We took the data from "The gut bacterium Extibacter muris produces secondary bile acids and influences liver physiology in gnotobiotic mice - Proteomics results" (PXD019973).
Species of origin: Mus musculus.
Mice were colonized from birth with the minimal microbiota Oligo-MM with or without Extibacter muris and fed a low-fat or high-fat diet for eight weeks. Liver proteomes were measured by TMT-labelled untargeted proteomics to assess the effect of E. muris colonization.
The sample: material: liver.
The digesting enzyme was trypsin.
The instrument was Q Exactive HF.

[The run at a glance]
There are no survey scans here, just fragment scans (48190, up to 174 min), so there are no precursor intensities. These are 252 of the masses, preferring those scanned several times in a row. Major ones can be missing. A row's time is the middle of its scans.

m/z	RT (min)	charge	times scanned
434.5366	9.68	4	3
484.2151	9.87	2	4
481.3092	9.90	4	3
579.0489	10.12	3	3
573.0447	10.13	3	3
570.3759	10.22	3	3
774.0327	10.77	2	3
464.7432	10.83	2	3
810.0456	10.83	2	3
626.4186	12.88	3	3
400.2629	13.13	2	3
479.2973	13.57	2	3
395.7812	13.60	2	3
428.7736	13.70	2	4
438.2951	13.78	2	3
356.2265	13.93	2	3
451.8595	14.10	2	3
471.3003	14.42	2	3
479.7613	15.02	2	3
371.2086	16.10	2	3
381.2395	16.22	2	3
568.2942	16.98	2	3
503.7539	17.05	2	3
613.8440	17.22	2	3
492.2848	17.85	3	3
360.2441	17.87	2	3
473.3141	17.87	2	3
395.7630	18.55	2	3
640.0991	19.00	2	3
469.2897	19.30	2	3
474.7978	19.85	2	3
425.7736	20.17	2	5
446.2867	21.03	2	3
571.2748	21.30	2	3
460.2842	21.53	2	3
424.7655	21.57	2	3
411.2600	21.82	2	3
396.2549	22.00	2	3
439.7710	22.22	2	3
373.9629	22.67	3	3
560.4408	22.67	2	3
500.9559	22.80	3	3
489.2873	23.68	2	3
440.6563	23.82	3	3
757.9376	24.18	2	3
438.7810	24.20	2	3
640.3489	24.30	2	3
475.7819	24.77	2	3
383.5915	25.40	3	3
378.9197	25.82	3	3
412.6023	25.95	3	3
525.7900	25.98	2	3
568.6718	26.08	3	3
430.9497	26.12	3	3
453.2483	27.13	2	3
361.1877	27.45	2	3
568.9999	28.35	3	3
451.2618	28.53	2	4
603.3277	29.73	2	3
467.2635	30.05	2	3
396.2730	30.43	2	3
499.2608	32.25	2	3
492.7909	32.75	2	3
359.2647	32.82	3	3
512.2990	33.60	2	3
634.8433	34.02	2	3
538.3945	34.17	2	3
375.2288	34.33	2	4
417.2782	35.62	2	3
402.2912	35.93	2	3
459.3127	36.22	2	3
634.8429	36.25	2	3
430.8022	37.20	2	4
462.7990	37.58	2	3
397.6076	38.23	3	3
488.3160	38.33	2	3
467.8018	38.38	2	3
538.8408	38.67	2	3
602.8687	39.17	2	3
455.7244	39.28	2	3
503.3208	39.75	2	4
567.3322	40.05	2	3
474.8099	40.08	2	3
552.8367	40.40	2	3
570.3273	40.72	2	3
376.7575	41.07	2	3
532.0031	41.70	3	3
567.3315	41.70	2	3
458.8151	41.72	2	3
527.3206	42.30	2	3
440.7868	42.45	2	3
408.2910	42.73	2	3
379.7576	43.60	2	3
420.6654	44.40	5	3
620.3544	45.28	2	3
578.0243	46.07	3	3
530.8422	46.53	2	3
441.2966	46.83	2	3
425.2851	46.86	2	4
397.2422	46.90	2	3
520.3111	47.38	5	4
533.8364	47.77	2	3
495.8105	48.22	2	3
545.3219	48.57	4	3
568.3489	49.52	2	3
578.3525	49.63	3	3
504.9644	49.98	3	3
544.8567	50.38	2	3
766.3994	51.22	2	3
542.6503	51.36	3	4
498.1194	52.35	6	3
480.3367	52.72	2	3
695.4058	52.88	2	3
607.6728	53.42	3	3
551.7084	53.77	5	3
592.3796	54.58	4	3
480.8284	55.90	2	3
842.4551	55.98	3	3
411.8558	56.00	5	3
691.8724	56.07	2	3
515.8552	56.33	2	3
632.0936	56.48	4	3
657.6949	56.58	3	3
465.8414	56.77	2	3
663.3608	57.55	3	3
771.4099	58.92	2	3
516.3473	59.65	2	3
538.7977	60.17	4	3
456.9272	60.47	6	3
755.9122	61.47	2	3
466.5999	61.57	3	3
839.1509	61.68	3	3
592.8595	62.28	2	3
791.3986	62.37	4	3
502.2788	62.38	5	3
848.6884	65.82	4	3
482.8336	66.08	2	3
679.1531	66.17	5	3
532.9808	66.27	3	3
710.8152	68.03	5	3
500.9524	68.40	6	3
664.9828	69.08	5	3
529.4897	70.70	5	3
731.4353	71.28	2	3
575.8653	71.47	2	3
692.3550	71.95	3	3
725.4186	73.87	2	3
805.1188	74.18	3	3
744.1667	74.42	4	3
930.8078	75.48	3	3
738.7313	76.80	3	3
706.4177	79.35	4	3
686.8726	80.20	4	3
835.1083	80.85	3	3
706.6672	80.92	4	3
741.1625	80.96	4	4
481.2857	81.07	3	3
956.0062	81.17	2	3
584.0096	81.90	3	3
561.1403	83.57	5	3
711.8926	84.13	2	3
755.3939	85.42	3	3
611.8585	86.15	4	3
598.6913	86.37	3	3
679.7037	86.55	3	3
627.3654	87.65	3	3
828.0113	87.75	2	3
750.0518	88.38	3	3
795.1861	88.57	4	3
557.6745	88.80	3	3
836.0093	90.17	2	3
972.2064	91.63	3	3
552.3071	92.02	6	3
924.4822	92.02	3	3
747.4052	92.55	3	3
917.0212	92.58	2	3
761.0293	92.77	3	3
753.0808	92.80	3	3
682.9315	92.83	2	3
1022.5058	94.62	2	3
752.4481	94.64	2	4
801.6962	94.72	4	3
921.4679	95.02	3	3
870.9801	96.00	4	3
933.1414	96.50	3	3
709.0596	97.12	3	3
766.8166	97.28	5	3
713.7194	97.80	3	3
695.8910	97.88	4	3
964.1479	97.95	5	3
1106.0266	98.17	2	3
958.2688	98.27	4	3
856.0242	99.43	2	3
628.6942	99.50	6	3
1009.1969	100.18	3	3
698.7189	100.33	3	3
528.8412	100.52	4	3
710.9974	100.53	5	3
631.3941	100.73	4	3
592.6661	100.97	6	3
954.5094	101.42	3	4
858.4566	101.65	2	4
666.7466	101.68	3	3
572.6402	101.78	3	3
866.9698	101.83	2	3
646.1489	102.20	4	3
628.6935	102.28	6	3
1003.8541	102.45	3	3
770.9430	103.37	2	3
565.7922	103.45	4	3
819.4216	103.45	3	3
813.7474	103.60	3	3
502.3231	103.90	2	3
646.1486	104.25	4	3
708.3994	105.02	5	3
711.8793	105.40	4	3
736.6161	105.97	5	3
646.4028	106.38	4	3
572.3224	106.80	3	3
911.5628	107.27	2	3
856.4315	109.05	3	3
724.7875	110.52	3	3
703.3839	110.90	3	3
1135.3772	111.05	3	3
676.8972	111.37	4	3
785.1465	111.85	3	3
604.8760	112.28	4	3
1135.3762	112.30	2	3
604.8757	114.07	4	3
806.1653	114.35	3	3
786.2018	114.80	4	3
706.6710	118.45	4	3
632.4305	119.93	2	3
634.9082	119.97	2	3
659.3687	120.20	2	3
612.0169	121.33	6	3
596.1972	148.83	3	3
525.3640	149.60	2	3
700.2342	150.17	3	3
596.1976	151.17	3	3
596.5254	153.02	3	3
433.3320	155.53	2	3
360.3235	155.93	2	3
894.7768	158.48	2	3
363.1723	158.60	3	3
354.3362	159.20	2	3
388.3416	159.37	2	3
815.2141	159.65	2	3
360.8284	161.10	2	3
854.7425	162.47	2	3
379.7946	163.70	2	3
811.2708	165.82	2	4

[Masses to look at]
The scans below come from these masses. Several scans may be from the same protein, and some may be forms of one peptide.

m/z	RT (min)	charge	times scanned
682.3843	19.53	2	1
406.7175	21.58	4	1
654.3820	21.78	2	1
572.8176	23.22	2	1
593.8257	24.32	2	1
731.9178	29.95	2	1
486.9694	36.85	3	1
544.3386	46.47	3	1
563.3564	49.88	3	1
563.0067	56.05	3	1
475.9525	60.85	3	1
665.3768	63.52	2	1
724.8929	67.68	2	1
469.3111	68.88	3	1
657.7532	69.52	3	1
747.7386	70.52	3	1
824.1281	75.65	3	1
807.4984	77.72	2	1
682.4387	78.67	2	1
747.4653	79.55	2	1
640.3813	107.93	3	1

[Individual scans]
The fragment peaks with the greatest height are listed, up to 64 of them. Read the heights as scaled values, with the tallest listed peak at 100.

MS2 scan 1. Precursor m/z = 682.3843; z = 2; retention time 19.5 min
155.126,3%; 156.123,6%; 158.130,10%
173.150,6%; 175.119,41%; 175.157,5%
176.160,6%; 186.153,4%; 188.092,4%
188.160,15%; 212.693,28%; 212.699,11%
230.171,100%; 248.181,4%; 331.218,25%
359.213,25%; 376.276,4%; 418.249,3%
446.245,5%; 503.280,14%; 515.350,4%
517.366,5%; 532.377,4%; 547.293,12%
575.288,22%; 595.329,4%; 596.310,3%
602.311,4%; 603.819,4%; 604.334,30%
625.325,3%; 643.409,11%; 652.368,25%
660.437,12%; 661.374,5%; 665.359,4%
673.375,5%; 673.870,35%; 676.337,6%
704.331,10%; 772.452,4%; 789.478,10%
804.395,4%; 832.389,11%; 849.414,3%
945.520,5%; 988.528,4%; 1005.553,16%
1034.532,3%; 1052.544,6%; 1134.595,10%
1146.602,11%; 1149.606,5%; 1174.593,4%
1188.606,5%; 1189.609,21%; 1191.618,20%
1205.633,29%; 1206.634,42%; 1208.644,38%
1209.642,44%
Best candidate: (tmt)-ESEEQK(tmt)R (99%)
Interpreted peaks: y1 175.119, tag ion 230.171, a1 331.218, b1 359.213, a2 418.249, b2 446.245, y6^2 503.280, y2-NH3 515.350, y2 532.377, a3 547.293, b3 575.288, b6^2 595.329, y3-NH3 643.409, y3 660.437, parent-H2O^2 673.375, parent-NH3^2 673.870, a4 676.337, b4 704.331, y4-NH3 772.452, y4 789.478, a5 804.395, b5 832.389, y6-NH3 988.528, y6 1005.553

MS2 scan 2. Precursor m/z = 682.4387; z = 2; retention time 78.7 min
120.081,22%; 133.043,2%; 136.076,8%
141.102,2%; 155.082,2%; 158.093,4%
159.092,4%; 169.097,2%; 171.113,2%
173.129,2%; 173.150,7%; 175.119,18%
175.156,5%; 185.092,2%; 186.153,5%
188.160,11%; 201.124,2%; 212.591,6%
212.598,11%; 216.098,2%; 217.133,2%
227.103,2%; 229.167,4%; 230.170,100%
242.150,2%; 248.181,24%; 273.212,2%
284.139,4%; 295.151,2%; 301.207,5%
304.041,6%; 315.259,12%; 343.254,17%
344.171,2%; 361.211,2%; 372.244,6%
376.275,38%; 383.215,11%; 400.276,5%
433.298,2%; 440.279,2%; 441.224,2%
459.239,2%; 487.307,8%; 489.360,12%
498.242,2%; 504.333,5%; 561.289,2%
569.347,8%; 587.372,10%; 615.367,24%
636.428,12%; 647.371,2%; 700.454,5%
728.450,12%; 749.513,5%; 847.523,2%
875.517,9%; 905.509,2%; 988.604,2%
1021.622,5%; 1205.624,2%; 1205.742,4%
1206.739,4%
Best candidate: (tmt)-LGSQIFIK(tmt) (99%)
Interpreted peaks: Imm-F 120.081, tag ion 230.170, a1 315.259, b1 343.254, y1 376.275, b2 400.276, b3 487.307, y2 489.360, a4 587.372, b4 615.367, y3 636.428, a5 700.454, b5 728.450, y4 749.513, a6 847.523, b6 875.517, b7 988.604, y7 1021.622

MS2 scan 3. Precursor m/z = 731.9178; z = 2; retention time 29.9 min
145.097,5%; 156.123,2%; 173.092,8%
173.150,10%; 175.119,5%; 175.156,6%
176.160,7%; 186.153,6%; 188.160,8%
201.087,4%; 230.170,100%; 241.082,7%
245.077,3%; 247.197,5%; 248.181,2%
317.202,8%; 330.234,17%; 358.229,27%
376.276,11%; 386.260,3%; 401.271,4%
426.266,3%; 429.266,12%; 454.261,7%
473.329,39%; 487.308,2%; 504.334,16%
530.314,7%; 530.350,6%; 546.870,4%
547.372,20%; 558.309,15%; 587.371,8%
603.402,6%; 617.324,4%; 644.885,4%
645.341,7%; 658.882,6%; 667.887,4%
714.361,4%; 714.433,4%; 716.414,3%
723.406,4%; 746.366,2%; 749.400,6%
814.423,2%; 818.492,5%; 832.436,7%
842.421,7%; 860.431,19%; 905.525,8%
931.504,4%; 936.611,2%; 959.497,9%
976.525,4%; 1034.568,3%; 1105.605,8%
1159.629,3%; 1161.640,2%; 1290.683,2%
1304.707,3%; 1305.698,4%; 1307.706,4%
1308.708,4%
Best candidate: (tmt)-QAESSQVK(tmt)Q (99%)
Interpreted peaks: tag ion 230.170, a1 330.234, b1 358.229, a2 401.271, b2 429.266, y2-NH3 487.308, y2 504.334, a3 530.314, b3 558.309, y3 603.402, b4 645.341, b8^2 658.882, b5-H2O 714.361, y4-NH3 714.433, parent-NH3^2 723.406, y5 818.492, a6 832.436, b6-H2O 842.421, b6 860.431, y6 905.525, a7 931.504, b7 959.497, y7 1034.568, y8 1105.605

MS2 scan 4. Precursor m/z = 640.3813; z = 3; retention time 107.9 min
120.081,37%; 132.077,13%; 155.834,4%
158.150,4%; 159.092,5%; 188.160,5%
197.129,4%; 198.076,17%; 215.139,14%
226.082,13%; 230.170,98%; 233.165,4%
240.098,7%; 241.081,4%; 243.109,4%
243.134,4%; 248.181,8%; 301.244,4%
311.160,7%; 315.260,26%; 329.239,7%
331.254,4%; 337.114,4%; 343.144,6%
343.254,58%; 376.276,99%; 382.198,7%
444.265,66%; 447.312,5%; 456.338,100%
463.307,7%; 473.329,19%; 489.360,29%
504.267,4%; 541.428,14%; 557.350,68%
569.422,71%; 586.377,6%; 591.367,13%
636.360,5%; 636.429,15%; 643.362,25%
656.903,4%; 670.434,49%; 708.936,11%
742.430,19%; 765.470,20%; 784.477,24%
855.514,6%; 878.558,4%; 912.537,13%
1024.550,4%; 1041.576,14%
Best candidate: (tmt)-VDLLNQEIEFLK(tmt) (99%)
Interpreted peaks: Imm-F 120.081, int. EI-CO 215.139, tag ion 230.170, int. NQ 243.109, int. EI 243.134, a1 301.244, b1 329.239, y1 376.276, b2 444.265, y2 489.360, b3 557.350, y3 636.429, b4 670.434, y4 765.470, b5 784.477, y5 878.558, b6 912.537, b7-NH3 1024.550, b7 1041.576

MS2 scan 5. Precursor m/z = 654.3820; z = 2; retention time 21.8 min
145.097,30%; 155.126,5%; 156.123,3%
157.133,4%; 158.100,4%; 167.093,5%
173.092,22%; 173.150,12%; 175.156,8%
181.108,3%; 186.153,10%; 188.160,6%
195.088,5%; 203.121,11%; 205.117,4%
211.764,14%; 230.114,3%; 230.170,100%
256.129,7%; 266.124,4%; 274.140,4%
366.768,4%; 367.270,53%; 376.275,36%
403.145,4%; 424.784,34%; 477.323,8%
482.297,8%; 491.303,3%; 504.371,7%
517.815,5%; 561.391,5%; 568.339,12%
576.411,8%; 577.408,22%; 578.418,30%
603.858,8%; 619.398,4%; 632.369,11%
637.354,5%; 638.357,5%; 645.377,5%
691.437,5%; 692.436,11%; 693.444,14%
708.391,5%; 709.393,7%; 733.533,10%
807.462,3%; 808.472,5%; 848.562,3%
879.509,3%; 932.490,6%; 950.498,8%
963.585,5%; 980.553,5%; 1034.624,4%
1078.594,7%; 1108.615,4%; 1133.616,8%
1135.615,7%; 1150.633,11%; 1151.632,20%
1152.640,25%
Best candidate: TATADDK(tmt)K(tmt) (99%)
Interpreted peaks: a2 145.097, b2 173.092, tag ion 230.170, b3-H2O 256.129, b3 274.140, y1 376.275, int. TADD 403.145, y4^2 482.297, y5^2 517.815, y6^2 568.339, y7^2 603.858, parent-H2O^2 645.377, y2 733.533, y3 848.562, b7 932.490, y4 963.585, y5 1034.624

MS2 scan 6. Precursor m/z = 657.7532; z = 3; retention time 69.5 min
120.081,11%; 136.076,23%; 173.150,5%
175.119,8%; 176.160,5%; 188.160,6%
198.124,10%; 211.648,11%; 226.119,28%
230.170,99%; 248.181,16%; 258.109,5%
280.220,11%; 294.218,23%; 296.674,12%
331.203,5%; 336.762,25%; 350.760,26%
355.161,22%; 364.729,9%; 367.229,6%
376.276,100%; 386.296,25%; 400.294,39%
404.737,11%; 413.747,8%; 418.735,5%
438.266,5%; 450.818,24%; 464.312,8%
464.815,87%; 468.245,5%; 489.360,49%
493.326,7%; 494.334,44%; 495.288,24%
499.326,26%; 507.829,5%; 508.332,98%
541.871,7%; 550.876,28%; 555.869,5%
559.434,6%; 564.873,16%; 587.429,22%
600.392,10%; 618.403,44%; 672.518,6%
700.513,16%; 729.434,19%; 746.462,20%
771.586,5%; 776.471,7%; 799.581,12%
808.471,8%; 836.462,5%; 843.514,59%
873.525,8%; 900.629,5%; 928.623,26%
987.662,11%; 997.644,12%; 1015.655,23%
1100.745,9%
Best candidate: (tmt)-K(tmt)LVESLPQEIK(tmt) (99%)
Interpreted peaks: int. PQ-CO 198.124, int. PQ 226.119, tag ion 230.170, int. QE 258.109, b1^2 294.218, b2^2 350.760, int. PQE 355.161, y4-H2O^2 364.729, y1 376.276, b3^2 400.294, y5-NH3^2 413.747, b4^2 464.815, int. LPQE 468.245, y2 489.360, b5-H2O^2 499.326, b5^2 508.332, b6-H2O^2 555.869, a1 559.434, b6^2 564.873, b1 587.429, y3-H2O 600.392, y3 618.403, a2 672.518, b2 700.513, y4-NH3 729.434, y4 746.462, a3 771.586, b3 799.581, y5 843.514, a4 900.629, b4 928.623, a5 987.662, b5-H2O 997.644, b5 1015.655

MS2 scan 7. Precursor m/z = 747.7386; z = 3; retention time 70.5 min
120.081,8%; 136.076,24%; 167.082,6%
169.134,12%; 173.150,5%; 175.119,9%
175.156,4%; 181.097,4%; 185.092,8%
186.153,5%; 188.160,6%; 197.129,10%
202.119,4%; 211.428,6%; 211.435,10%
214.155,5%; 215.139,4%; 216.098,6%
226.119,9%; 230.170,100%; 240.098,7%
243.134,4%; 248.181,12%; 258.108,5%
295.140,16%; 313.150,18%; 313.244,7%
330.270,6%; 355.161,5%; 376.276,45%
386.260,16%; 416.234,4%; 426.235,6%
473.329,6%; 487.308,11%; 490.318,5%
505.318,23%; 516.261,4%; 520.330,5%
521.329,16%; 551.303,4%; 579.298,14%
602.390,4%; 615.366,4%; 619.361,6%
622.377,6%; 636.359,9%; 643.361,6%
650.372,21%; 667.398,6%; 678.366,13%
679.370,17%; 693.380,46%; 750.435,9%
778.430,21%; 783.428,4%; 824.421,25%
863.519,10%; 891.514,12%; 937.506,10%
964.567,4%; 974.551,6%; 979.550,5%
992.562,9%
Best candidate: YK(tmt)EQLTPSQLMGMEK(tmt) (99%)
Interpreted peaks: Imm-Y 136.076, tag ion 230.170, int. PSQ-H2O 295.140, int. PSQ 313.150, y1 376.276, int. PSQL 426.235, y2-H2O 487.308, y2 505.318, b2 521.329, int. K(tmt)EQ 615.366, a3 622.377, y3 636.359, b3 650.372, y4 693.380, a4 750.435, b4 778.430, y5 824.421, a5 863.519, b5 891.514, y6 937.506, a6 964.567, b6-H2O 974.551, b6 992.562

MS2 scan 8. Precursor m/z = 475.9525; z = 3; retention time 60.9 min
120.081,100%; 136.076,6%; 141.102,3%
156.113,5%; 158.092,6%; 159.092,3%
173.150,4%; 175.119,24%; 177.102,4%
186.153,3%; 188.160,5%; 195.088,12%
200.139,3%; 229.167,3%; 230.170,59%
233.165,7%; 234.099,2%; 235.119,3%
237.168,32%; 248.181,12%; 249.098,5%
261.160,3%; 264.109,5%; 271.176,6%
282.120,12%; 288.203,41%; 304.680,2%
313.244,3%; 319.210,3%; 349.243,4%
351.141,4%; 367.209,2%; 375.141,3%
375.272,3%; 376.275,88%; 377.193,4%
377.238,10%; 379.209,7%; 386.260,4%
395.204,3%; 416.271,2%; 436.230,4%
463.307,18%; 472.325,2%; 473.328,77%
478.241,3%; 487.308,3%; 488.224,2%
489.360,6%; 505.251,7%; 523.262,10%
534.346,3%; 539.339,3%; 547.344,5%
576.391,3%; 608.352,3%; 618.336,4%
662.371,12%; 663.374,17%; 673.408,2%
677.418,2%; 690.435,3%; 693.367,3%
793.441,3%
Best candidate: LQHGSILGFPK(tmt) (99%)
Interpreted peaks: Imm-F 120.081, int. HG 195.088, tag ion 230.170, y2^2 237.168, int. HGS-H2O 264.109, int. HGS 282.120, y1 376.275, b3 379.209, int. HGSI 395.204, b4 436.230, y2 473.328, b5-H2O 505.251, b5 523.262, b6-H2O 618.336, y4 677.418

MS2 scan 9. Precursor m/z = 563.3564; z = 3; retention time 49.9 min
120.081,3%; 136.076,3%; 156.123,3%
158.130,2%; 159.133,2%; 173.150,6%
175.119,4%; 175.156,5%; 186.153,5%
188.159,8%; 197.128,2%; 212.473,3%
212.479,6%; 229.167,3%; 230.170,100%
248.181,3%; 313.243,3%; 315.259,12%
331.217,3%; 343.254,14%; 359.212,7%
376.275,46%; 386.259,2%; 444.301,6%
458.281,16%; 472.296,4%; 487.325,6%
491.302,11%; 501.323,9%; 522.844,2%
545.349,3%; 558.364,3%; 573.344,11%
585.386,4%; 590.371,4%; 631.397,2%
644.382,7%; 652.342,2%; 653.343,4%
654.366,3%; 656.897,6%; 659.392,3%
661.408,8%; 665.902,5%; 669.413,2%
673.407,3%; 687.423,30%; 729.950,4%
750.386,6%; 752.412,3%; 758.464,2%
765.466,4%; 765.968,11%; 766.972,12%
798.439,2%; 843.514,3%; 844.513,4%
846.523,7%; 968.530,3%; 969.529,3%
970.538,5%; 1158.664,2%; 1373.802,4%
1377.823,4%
Best candidate: (tmt)-LTEAK(tmt)PVDK(tmt) (99%)
Interpreted peaks: tag ion 230.170, a1 315.259, b1 343.254, y1 376.275, b2 444.301, y2 491.302, b5^2 501.323, y5^2 522.844, a3 545.349, y6^2 558.364, b3 573.344, y3 590.371, b4 644.382, b8^2 656.897, int. TEAK(tmt) 659.392, y4-H2O 669.413, y8^2 673.407, y4 687.423

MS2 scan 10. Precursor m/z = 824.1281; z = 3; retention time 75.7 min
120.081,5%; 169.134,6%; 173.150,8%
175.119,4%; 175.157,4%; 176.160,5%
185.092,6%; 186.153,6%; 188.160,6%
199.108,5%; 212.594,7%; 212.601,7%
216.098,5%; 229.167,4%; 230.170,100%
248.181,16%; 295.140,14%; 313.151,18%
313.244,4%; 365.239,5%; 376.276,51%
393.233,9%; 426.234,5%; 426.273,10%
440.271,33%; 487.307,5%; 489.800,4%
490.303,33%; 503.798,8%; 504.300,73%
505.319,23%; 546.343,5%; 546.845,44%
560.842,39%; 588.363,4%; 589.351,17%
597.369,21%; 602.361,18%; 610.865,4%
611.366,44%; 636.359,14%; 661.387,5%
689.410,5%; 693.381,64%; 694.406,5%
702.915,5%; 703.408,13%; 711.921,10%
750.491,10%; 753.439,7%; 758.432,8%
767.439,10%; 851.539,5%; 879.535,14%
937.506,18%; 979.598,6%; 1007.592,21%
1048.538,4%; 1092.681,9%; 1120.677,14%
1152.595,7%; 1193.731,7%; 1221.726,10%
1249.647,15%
Relative to scan 7, this peptide measures about 229.17 Da heavier. Shared peaks include scan 7's y1, y2, y3, y4 and y6. Moved by the same mass: that scan's b2 to 750.491, b3 to 879.535, b4 to 1007.592, b5 to 1120.677, b6 to 1221.726.
Best candidate: (tmt)-YK(tmt)EQLTPSQLMGMEK(tmt) (99%)
Interpreted peaks: int. PS 185.092, int. TP 199.108, int. SQ 216.098, tag ion 230.170, int. PSQ-H2O 295.140, int. PSQ 313.151, a1 365.239, y1 376.276, b1 393.233, int. PSQL 426.234, b3^2 440.271, y2-H2O 487.307, b4^2 504.300, y2 505.319, b5^2 560.842, b6-H2O^2 602.361, b6^2 611.366, y3 636.359, y4 693.381, b8-H2O^2 694.406, b8^2 703.408, b2 750.491, b9-H2O^2 758.432, b9^2 767.439, a3 851.539, b3 879.535, y6 937.506, a4 979.598, b4 1007.592, y7-NH3 1048.538, a5 1092.681, b5 1120.677, y8 1152.595, a6 1193.731, b6 1221.726, y9 1249.647

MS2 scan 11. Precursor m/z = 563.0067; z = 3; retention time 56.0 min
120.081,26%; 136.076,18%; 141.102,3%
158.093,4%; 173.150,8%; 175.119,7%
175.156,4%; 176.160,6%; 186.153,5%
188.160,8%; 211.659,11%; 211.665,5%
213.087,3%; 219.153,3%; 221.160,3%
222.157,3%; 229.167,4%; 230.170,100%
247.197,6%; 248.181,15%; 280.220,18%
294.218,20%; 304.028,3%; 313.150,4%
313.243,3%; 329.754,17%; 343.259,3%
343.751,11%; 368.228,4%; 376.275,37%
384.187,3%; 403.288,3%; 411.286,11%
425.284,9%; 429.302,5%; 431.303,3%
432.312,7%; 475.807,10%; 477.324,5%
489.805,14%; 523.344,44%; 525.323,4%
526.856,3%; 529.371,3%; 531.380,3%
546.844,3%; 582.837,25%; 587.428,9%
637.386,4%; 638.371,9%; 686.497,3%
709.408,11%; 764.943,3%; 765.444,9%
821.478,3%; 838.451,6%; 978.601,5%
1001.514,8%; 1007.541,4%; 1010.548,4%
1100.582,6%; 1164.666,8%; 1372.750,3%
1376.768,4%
Best candidate: (tmt)-K(tmt)VYEADFK(tmt) (99%)
Interpreted peaks: Imm-F 120.081, Imm-Y 136.076, tag ion 230.170, b1^2 294.218, b2^2 343.751, y1 376.275, b3^2 425.284, b4^2 489.805, y2 523.344, b5^2 525.323, b6^2 582.837, b1 587.428, y3 638.371, b2 686.497, y4 709.408, y5 838.451, b4 978.601, y6 1001.514, y7 1100.582, b6 1164.666

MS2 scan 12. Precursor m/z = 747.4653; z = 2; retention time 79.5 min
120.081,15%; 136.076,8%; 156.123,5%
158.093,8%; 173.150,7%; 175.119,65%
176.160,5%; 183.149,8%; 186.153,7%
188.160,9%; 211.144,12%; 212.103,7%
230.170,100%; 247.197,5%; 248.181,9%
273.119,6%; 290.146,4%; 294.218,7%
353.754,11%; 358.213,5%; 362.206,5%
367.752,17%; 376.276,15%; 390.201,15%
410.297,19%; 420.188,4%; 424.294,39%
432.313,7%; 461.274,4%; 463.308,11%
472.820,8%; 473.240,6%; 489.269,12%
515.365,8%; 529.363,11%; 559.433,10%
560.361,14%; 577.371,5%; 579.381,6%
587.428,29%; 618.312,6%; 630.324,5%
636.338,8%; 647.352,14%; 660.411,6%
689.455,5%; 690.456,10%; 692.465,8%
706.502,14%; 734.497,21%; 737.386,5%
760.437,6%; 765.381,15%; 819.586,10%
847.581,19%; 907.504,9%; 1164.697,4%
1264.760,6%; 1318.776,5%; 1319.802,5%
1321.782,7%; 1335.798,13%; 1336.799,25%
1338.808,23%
Best candidate: (tmt)-K(tmt)FLPLFDR (99%)
Interpreted peaks: Imm-F 120.081, y1-NH3 158.093, y1 175.119, tag ion 230.170, y2-NH3 273.119, y2 290.146, int. FLP 358.213, y3-NH3 420.188, b4^2 472.820, int. PLFD 473.240, b5^2 529.363, a1 559.433, b1 587.428, y5-NH3 630.324, y5 647.352, b7^2 660.411, a2 706.502, b2 734.497, y6 760.437, a3 819.586, b3 847.581, y7 907.504, b7 1319.802

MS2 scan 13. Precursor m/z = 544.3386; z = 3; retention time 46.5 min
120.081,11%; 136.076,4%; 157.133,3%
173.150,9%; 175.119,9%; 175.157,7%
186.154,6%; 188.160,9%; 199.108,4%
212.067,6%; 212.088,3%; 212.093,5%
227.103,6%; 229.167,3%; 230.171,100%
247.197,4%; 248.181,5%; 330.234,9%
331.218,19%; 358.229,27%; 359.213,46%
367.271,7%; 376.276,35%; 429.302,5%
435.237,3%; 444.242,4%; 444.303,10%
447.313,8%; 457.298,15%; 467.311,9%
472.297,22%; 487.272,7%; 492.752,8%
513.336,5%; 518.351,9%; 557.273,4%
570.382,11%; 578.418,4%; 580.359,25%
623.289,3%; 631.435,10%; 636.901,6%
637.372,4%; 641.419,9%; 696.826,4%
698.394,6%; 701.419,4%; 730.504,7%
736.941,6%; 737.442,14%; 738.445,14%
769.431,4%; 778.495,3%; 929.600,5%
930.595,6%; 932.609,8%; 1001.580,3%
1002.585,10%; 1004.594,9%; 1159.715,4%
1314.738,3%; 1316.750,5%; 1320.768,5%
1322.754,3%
Best candidate: (tmt)-ELPEAEK(tmt)K(tmt) (99%)
Interpreted peaks: tag ion 230.171, a1 331.218, b1 359.213, y2^2 367.271, y1 376.276, a2 444.303, y4^2 467.311, b2 472.297, y6^2 580.359, y7^2 636.901, b4 698.394, b5 769.431, y6 1159.715

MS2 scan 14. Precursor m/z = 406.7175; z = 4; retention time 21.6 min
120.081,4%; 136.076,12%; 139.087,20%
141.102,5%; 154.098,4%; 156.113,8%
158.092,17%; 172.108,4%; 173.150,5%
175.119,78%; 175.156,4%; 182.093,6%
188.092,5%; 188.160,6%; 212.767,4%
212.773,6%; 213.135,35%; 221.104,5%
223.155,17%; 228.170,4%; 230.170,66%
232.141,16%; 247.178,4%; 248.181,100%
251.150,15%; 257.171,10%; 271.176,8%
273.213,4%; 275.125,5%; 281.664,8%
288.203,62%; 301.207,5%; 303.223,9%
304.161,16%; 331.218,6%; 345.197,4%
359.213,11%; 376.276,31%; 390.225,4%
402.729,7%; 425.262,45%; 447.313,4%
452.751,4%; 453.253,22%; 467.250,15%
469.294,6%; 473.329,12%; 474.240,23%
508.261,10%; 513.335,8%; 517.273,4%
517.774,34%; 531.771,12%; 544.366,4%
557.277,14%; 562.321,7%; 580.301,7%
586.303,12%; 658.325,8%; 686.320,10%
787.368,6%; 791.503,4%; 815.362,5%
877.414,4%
Best candidate: unknown

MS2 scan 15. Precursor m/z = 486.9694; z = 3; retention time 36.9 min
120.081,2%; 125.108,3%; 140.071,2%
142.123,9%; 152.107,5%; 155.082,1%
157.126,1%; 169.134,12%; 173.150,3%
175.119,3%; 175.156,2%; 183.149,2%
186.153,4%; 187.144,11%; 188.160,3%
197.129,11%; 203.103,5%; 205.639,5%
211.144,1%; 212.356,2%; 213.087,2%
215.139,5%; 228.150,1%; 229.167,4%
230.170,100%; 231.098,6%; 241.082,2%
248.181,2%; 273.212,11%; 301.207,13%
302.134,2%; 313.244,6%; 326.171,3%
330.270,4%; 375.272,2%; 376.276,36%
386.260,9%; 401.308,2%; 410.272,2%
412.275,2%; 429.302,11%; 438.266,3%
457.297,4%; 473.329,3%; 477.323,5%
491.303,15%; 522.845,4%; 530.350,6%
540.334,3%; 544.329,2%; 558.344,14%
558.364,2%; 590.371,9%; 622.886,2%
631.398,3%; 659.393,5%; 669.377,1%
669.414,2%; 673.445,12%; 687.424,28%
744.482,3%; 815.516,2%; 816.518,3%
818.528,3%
Relative to scan 9, the neutral mass is about 229.16 Da lighter. Shared peaks include that scan's y1, y2, y3, y4, y5^2 and y6^2. Shifted by that mass: that scan's b2 to 215.139.
Best candidate: LTEAK(tmt)PVDK(tmt) (99%)
Interpreted peaks: a2 187.144, b2-H2O 197.129, b2 215.139, tag ion 230.170, int. TEA 302.134, b3-H2O 326.171, y1 376.276, y2 491.303, y5^2 522.845, int. EAK(tmt)-H2O 540.334, int. EAK(tmt) 558.344, y6^2 558.364, y3 590.371, y7^2 622.886, int. TEAK(tmt) 659.393, y4-H2O 669.414, y4 687.424

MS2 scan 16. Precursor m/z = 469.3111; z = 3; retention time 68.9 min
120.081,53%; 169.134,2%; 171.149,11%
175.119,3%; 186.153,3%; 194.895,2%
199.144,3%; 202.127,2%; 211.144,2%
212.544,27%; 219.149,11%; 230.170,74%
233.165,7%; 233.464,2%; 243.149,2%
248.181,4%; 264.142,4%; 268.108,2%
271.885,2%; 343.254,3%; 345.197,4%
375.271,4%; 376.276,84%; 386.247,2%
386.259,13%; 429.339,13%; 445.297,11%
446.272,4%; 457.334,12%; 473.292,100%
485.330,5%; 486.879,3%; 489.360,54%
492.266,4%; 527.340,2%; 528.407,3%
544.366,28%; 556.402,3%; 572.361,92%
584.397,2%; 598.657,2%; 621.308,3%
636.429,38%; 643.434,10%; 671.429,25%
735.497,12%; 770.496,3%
Best candidate: DK(tmt)VVVFLK(tmt) (99%)
Interpreted peaks: Imm-F 120.081, int. VV-CO 171.149, int. VV 199.144, tag ion 230.170, y1 376.276, int. K(tmt)V-CO 429.339, a2 445.297, int. K(tmt)V 457.334, b2 473.292, y2 489.360, a3 544.366, int. K(tmt)VV 556.402, b3 572.361, y3 636.429, a4 643.434, b4 671.429, y4 735.497, b5 770.496

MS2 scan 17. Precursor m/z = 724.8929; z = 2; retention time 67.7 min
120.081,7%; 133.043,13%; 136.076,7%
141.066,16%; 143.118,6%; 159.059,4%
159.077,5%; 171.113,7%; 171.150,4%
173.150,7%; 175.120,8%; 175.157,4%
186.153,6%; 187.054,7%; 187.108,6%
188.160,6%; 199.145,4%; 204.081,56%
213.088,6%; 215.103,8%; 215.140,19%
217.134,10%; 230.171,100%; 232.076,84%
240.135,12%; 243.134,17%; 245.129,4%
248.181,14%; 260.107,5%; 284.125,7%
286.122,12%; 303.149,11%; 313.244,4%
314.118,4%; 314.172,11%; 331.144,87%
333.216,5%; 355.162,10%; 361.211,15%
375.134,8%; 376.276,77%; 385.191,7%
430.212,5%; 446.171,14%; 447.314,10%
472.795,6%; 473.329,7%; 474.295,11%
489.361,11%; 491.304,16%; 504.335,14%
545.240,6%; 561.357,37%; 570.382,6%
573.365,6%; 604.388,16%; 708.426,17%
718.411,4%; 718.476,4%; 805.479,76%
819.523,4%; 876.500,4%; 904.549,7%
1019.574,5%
Best candidate: C(cam)AVVDVPFGGAK(tmt) (99%)
Interpreted peaks: Imm-F 120.081, a1 133.043, int. AV-CO 143.118, int. AV 171.113, int. VV-CO 171.150, int. VD-CO 187.108, int. VV 199.145, a2 204.081, int. VD 215.103, int. PF-CO 217.134, tag ion 230.171, b2 232.076, int. PF 245.129, a3 303.149, int. VVD 314.172, b3 331.144, y1 376.276, b4 430.212, y2 447.314, y3 504.335, b5 545.240, y4 561.357, y5 708.426, y6 805.479, y7 904.549, y8 1019.574

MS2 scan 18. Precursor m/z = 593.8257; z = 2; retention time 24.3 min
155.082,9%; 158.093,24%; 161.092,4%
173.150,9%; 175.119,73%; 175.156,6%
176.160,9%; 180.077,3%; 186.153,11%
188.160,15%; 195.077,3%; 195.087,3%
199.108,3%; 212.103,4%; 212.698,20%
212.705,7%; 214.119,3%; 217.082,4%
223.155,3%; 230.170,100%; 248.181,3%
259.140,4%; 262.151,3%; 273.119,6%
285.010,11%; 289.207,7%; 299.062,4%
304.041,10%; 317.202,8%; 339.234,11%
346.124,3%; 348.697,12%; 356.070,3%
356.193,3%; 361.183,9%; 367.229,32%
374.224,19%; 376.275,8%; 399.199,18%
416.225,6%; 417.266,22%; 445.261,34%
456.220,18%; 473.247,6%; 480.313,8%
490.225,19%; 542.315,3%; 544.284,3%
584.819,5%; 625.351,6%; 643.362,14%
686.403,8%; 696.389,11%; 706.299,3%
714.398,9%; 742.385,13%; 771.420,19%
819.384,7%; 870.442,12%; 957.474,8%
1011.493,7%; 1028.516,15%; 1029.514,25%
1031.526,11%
Best candidate: (tmt)-SGAPTAGPGSR (90%)
Interpreted peaks: int. GP 155.082, y1-NH3 158.093, y1 175.119, int. PT 199.108, int. GPG 212.103, tag ion 230.170, y2 262.151, a1 289.207, b1 317.202, b2 374.224, y4-NH3 399.199, y4 416.225, a3 417.266, b3 445.261, y5-NH3 456.220, y5 473.247, b4 542.315, y6 544.284, parent-H2O^2 584.819, b5-H2O 625.351, b5 643.362, a6 686.403, b6-H2O 696.389, b6 714.398, y8 742.385, b7 771.420, y10 870.442

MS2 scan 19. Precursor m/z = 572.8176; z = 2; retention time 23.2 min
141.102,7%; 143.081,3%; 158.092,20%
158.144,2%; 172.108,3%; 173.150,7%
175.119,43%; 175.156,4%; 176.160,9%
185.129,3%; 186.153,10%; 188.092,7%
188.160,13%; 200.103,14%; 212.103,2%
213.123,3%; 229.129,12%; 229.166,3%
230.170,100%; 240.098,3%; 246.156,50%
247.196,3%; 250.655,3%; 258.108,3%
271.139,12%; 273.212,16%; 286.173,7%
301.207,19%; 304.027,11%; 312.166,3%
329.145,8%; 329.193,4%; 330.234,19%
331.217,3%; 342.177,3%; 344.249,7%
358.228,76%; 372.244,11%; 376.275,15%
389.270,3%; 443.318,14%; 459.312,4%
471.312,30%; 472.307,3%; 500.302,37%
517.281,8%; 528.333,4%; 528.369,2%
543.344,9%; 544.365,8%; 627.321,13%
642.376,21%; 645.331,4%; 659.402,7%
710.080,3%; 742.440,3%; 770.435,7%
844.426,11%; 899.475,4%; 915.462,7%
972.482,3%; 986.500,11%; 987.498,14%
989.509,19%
Best candidate: (tmt)-AAQAAQEAR (99%)
Interpreted peaks: y1-NH3 158.092, y1 175.119, y2-NH3 229.129, tag ion 230.170, y2 246.156, int. AQA 271.139, a1 273.212, b1 301.207, int. AQE 329.145, int. AQAA 342.177, a2 344.249, b2 372.244, a3 472.307, b3 500.302, y6-H2O 627.321, b5 642.376, y6 645.331, a6 742.440, b6 770.435, y8 844.426, b7 899.475

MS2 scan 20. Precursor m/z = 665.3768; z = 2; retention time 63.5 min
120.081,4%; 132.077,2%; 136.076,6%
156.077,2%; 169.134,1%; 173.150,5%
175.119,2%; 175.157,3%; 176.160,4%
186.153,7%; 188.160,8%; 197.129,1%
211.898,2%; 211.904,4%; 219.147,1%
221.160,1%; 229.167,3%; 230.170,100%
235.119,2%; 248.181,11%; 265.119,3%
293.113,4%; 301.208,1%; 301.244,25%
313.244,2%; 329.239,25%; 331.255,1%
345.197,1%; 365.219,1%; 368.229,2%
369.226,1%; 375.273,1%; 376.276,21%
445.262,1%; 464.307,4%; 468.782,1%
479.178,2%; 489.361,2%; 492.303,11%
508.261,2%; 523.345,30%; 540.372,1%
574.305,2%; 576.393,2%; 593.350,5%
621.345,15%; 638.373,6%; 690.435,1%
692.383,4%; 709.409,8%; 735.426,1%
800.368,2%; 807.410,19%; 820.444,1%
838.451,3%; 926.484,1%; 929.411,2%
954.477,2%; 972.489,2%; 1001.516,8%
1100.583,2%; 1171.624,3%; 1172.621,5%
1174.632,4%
Relative to scan 11, the neutral mass is about 357.26 Da lighter. Shared peaks include that scan's y1, y2, y3, y4, y5 and y6. Shifted by that mass: that scan's b2 to 329.239 (b1 here), b4 to 621.345 (b3 here), b6 to 807.410 (b5 here).
Best candidate: (tmt)-VYEADFK(tmt) (99%)
Interpreted peaks: Imm-F 120.081, Imm-Y 136.076, tag ion 230.170, int. YE-CO 265.119, int. YE 293.113, a1 301.244, b1 329.239, y1 376.276, a2 464.307, int. YEAD 479.178, b2 492.303, y2 523.345, a3 593.350, b3 621.345, y3 638.373, b4 692.383, y4 709.409, b5 807.410, y5-H2O 820.444, y5 838.451, a6 926.484, b6 954.477, y6 1001.516

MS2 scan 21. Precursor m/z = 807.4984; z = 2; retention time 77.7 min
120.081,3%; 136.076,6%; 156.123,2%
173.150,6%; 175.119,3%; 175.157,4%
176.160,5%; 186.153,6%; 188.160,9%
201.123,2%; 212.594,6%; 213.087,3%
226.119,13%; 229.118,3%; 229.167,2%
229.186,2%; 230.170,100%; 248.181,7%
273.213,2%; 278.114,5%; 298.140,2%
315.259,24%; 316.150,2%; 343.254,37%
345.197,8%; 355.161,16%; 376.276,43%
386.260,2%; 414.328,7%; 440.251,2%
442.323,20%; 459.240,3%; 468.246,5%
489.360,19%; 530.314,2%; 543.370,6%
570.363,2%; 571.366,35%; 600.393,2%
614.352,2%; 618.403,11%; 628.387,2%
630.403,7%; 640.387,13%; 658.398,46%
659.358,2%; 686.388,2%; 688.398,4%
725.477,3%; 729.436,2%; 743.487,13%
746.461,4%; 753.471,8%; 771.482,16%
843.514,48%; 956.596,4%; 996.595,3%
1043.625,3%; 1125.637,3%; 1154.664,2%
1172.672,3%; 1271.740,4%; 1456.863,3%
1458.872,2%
Relative to scan 6, this peptide measures about 357.26 Da lighter. Recurring here: scan 6's y1, y2, y3, y4 and y5. Shifted by that mass: that scan's b2 to 343.254 (b1 here), b3 to 442.323 (b2 here), b4 to 571.366 (b3 here), b5 to 658.398 (b4 here).
Best candidate: (tmt)-LVESLPQEIK(tmt) (99%)
Interpreted peaks: int. SL 201.123, int. PQ 226.119, int. VE 229.118, tag ion 230.170, int. VES-H2O 298.140, a1 315.259, int. VES 316.150, b1 343.254, int. PQE 355.161, y1 376.276, a2 414.328, b2 442.323, int. LPQE 468.246, y2 489.360, a3 543.370, b3 571.366, y3-H2O 600.393, y3 618.403, a4 630.403, b4-H2O 640.387, b4 658.398, y4-NH3 729.436, a5 743.487, y4 746.461, b5-H2O 753.471, b5 771.482, y5 843.514, y6 956.596, b7 996.595, y7 1043.625, b8 1125.637, y8-H2O 1154.664, y8 1172.672, y9 1271.740

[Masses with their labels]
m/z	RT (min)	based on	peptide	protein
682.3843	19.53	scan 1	(tmt)-ESEEQK(tmt)R	Glud1
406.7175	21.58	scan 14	no label	-
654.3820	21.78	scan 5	TATADDK(tmt)K(tmt)	Btf3 (or a close relative)
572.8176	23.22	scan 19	(tmt)-AAQAAQEAR	Plvap
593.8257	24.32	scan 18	(tmt)-SGAPTAGPGSR	Cct4
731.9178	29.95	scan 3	(tmt)-QAESSQVK(tmt)Q	Kng2
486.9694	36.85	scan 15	LTEAK(tmt)PVDK(tmt)	Mrpl12
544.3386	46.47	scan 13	(tmt)-ELPEAEK(tmt)K(tmt)	Tfam
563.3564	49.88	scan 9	(tmt)-LTEAK(tmt)PVDK(tmt)	Mrpl12
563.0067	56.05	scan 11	(tmt)-K(tmt)VYEADFK(tmt)	Tfam
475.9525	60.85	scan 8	LQHGSILGFPK(tmt)	Glud1
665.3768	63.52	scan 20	(tmt)-VYEADFK(tmt)	Tfam
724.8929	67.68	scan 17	C(cam)AVVDVPFGGAK(tmt)	Glud1
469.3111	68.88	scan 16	DK(tmt)VVVFLK(tmt)	Glrx5
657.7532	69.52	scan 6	(tmt)-K(tmt)LVESLPQEIK(tmt)	Mrpl12
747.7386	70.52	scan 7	YK(tmt)EQLTPSQLMGMEK(tmt)	Tfam
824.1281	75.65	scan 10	(tmt)-YK(tmt)EQLTPSQLMGMEK(tmt)	Tfam
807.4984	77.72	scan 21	(tmt)-LVESLPQEIK(tmt)	Mrpl12
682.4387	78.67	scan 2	(tmt)-LGSQIFIK(tmt)	Tjp2 (or a close relative)
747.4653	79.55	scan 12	(tmt)-K(tmt)FLPLFDR	Hspe1
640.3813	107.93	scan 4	(tmt)-VDLLNQEIEFLK(tmt)	KRT2 of Homo sapiens (or a close relative), a contaminant

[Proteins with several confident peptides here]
- Scans 1, 8 and 17: 3 peptides of Glutamate dehydrogenase 1, mitochondrial (Glud1, P26443). These scans cover residues 93-99, 172-183 and 353-363 of its 558 residues.
- Scans 6, 9, 15 and 21: 3 peptides of Large ribosomal subunit protein bL12m (Mrpl12, Q9DB15). These scans cover residues 137-145 and 166-176 of its 201 residues.
- Scans 7, 10, 11, 13 and 20: 4 peptides of Transcription factor A, mitochondrial (Tfam, P40630). These scans cover residues 89-103 and 116-130 of its 243 residues.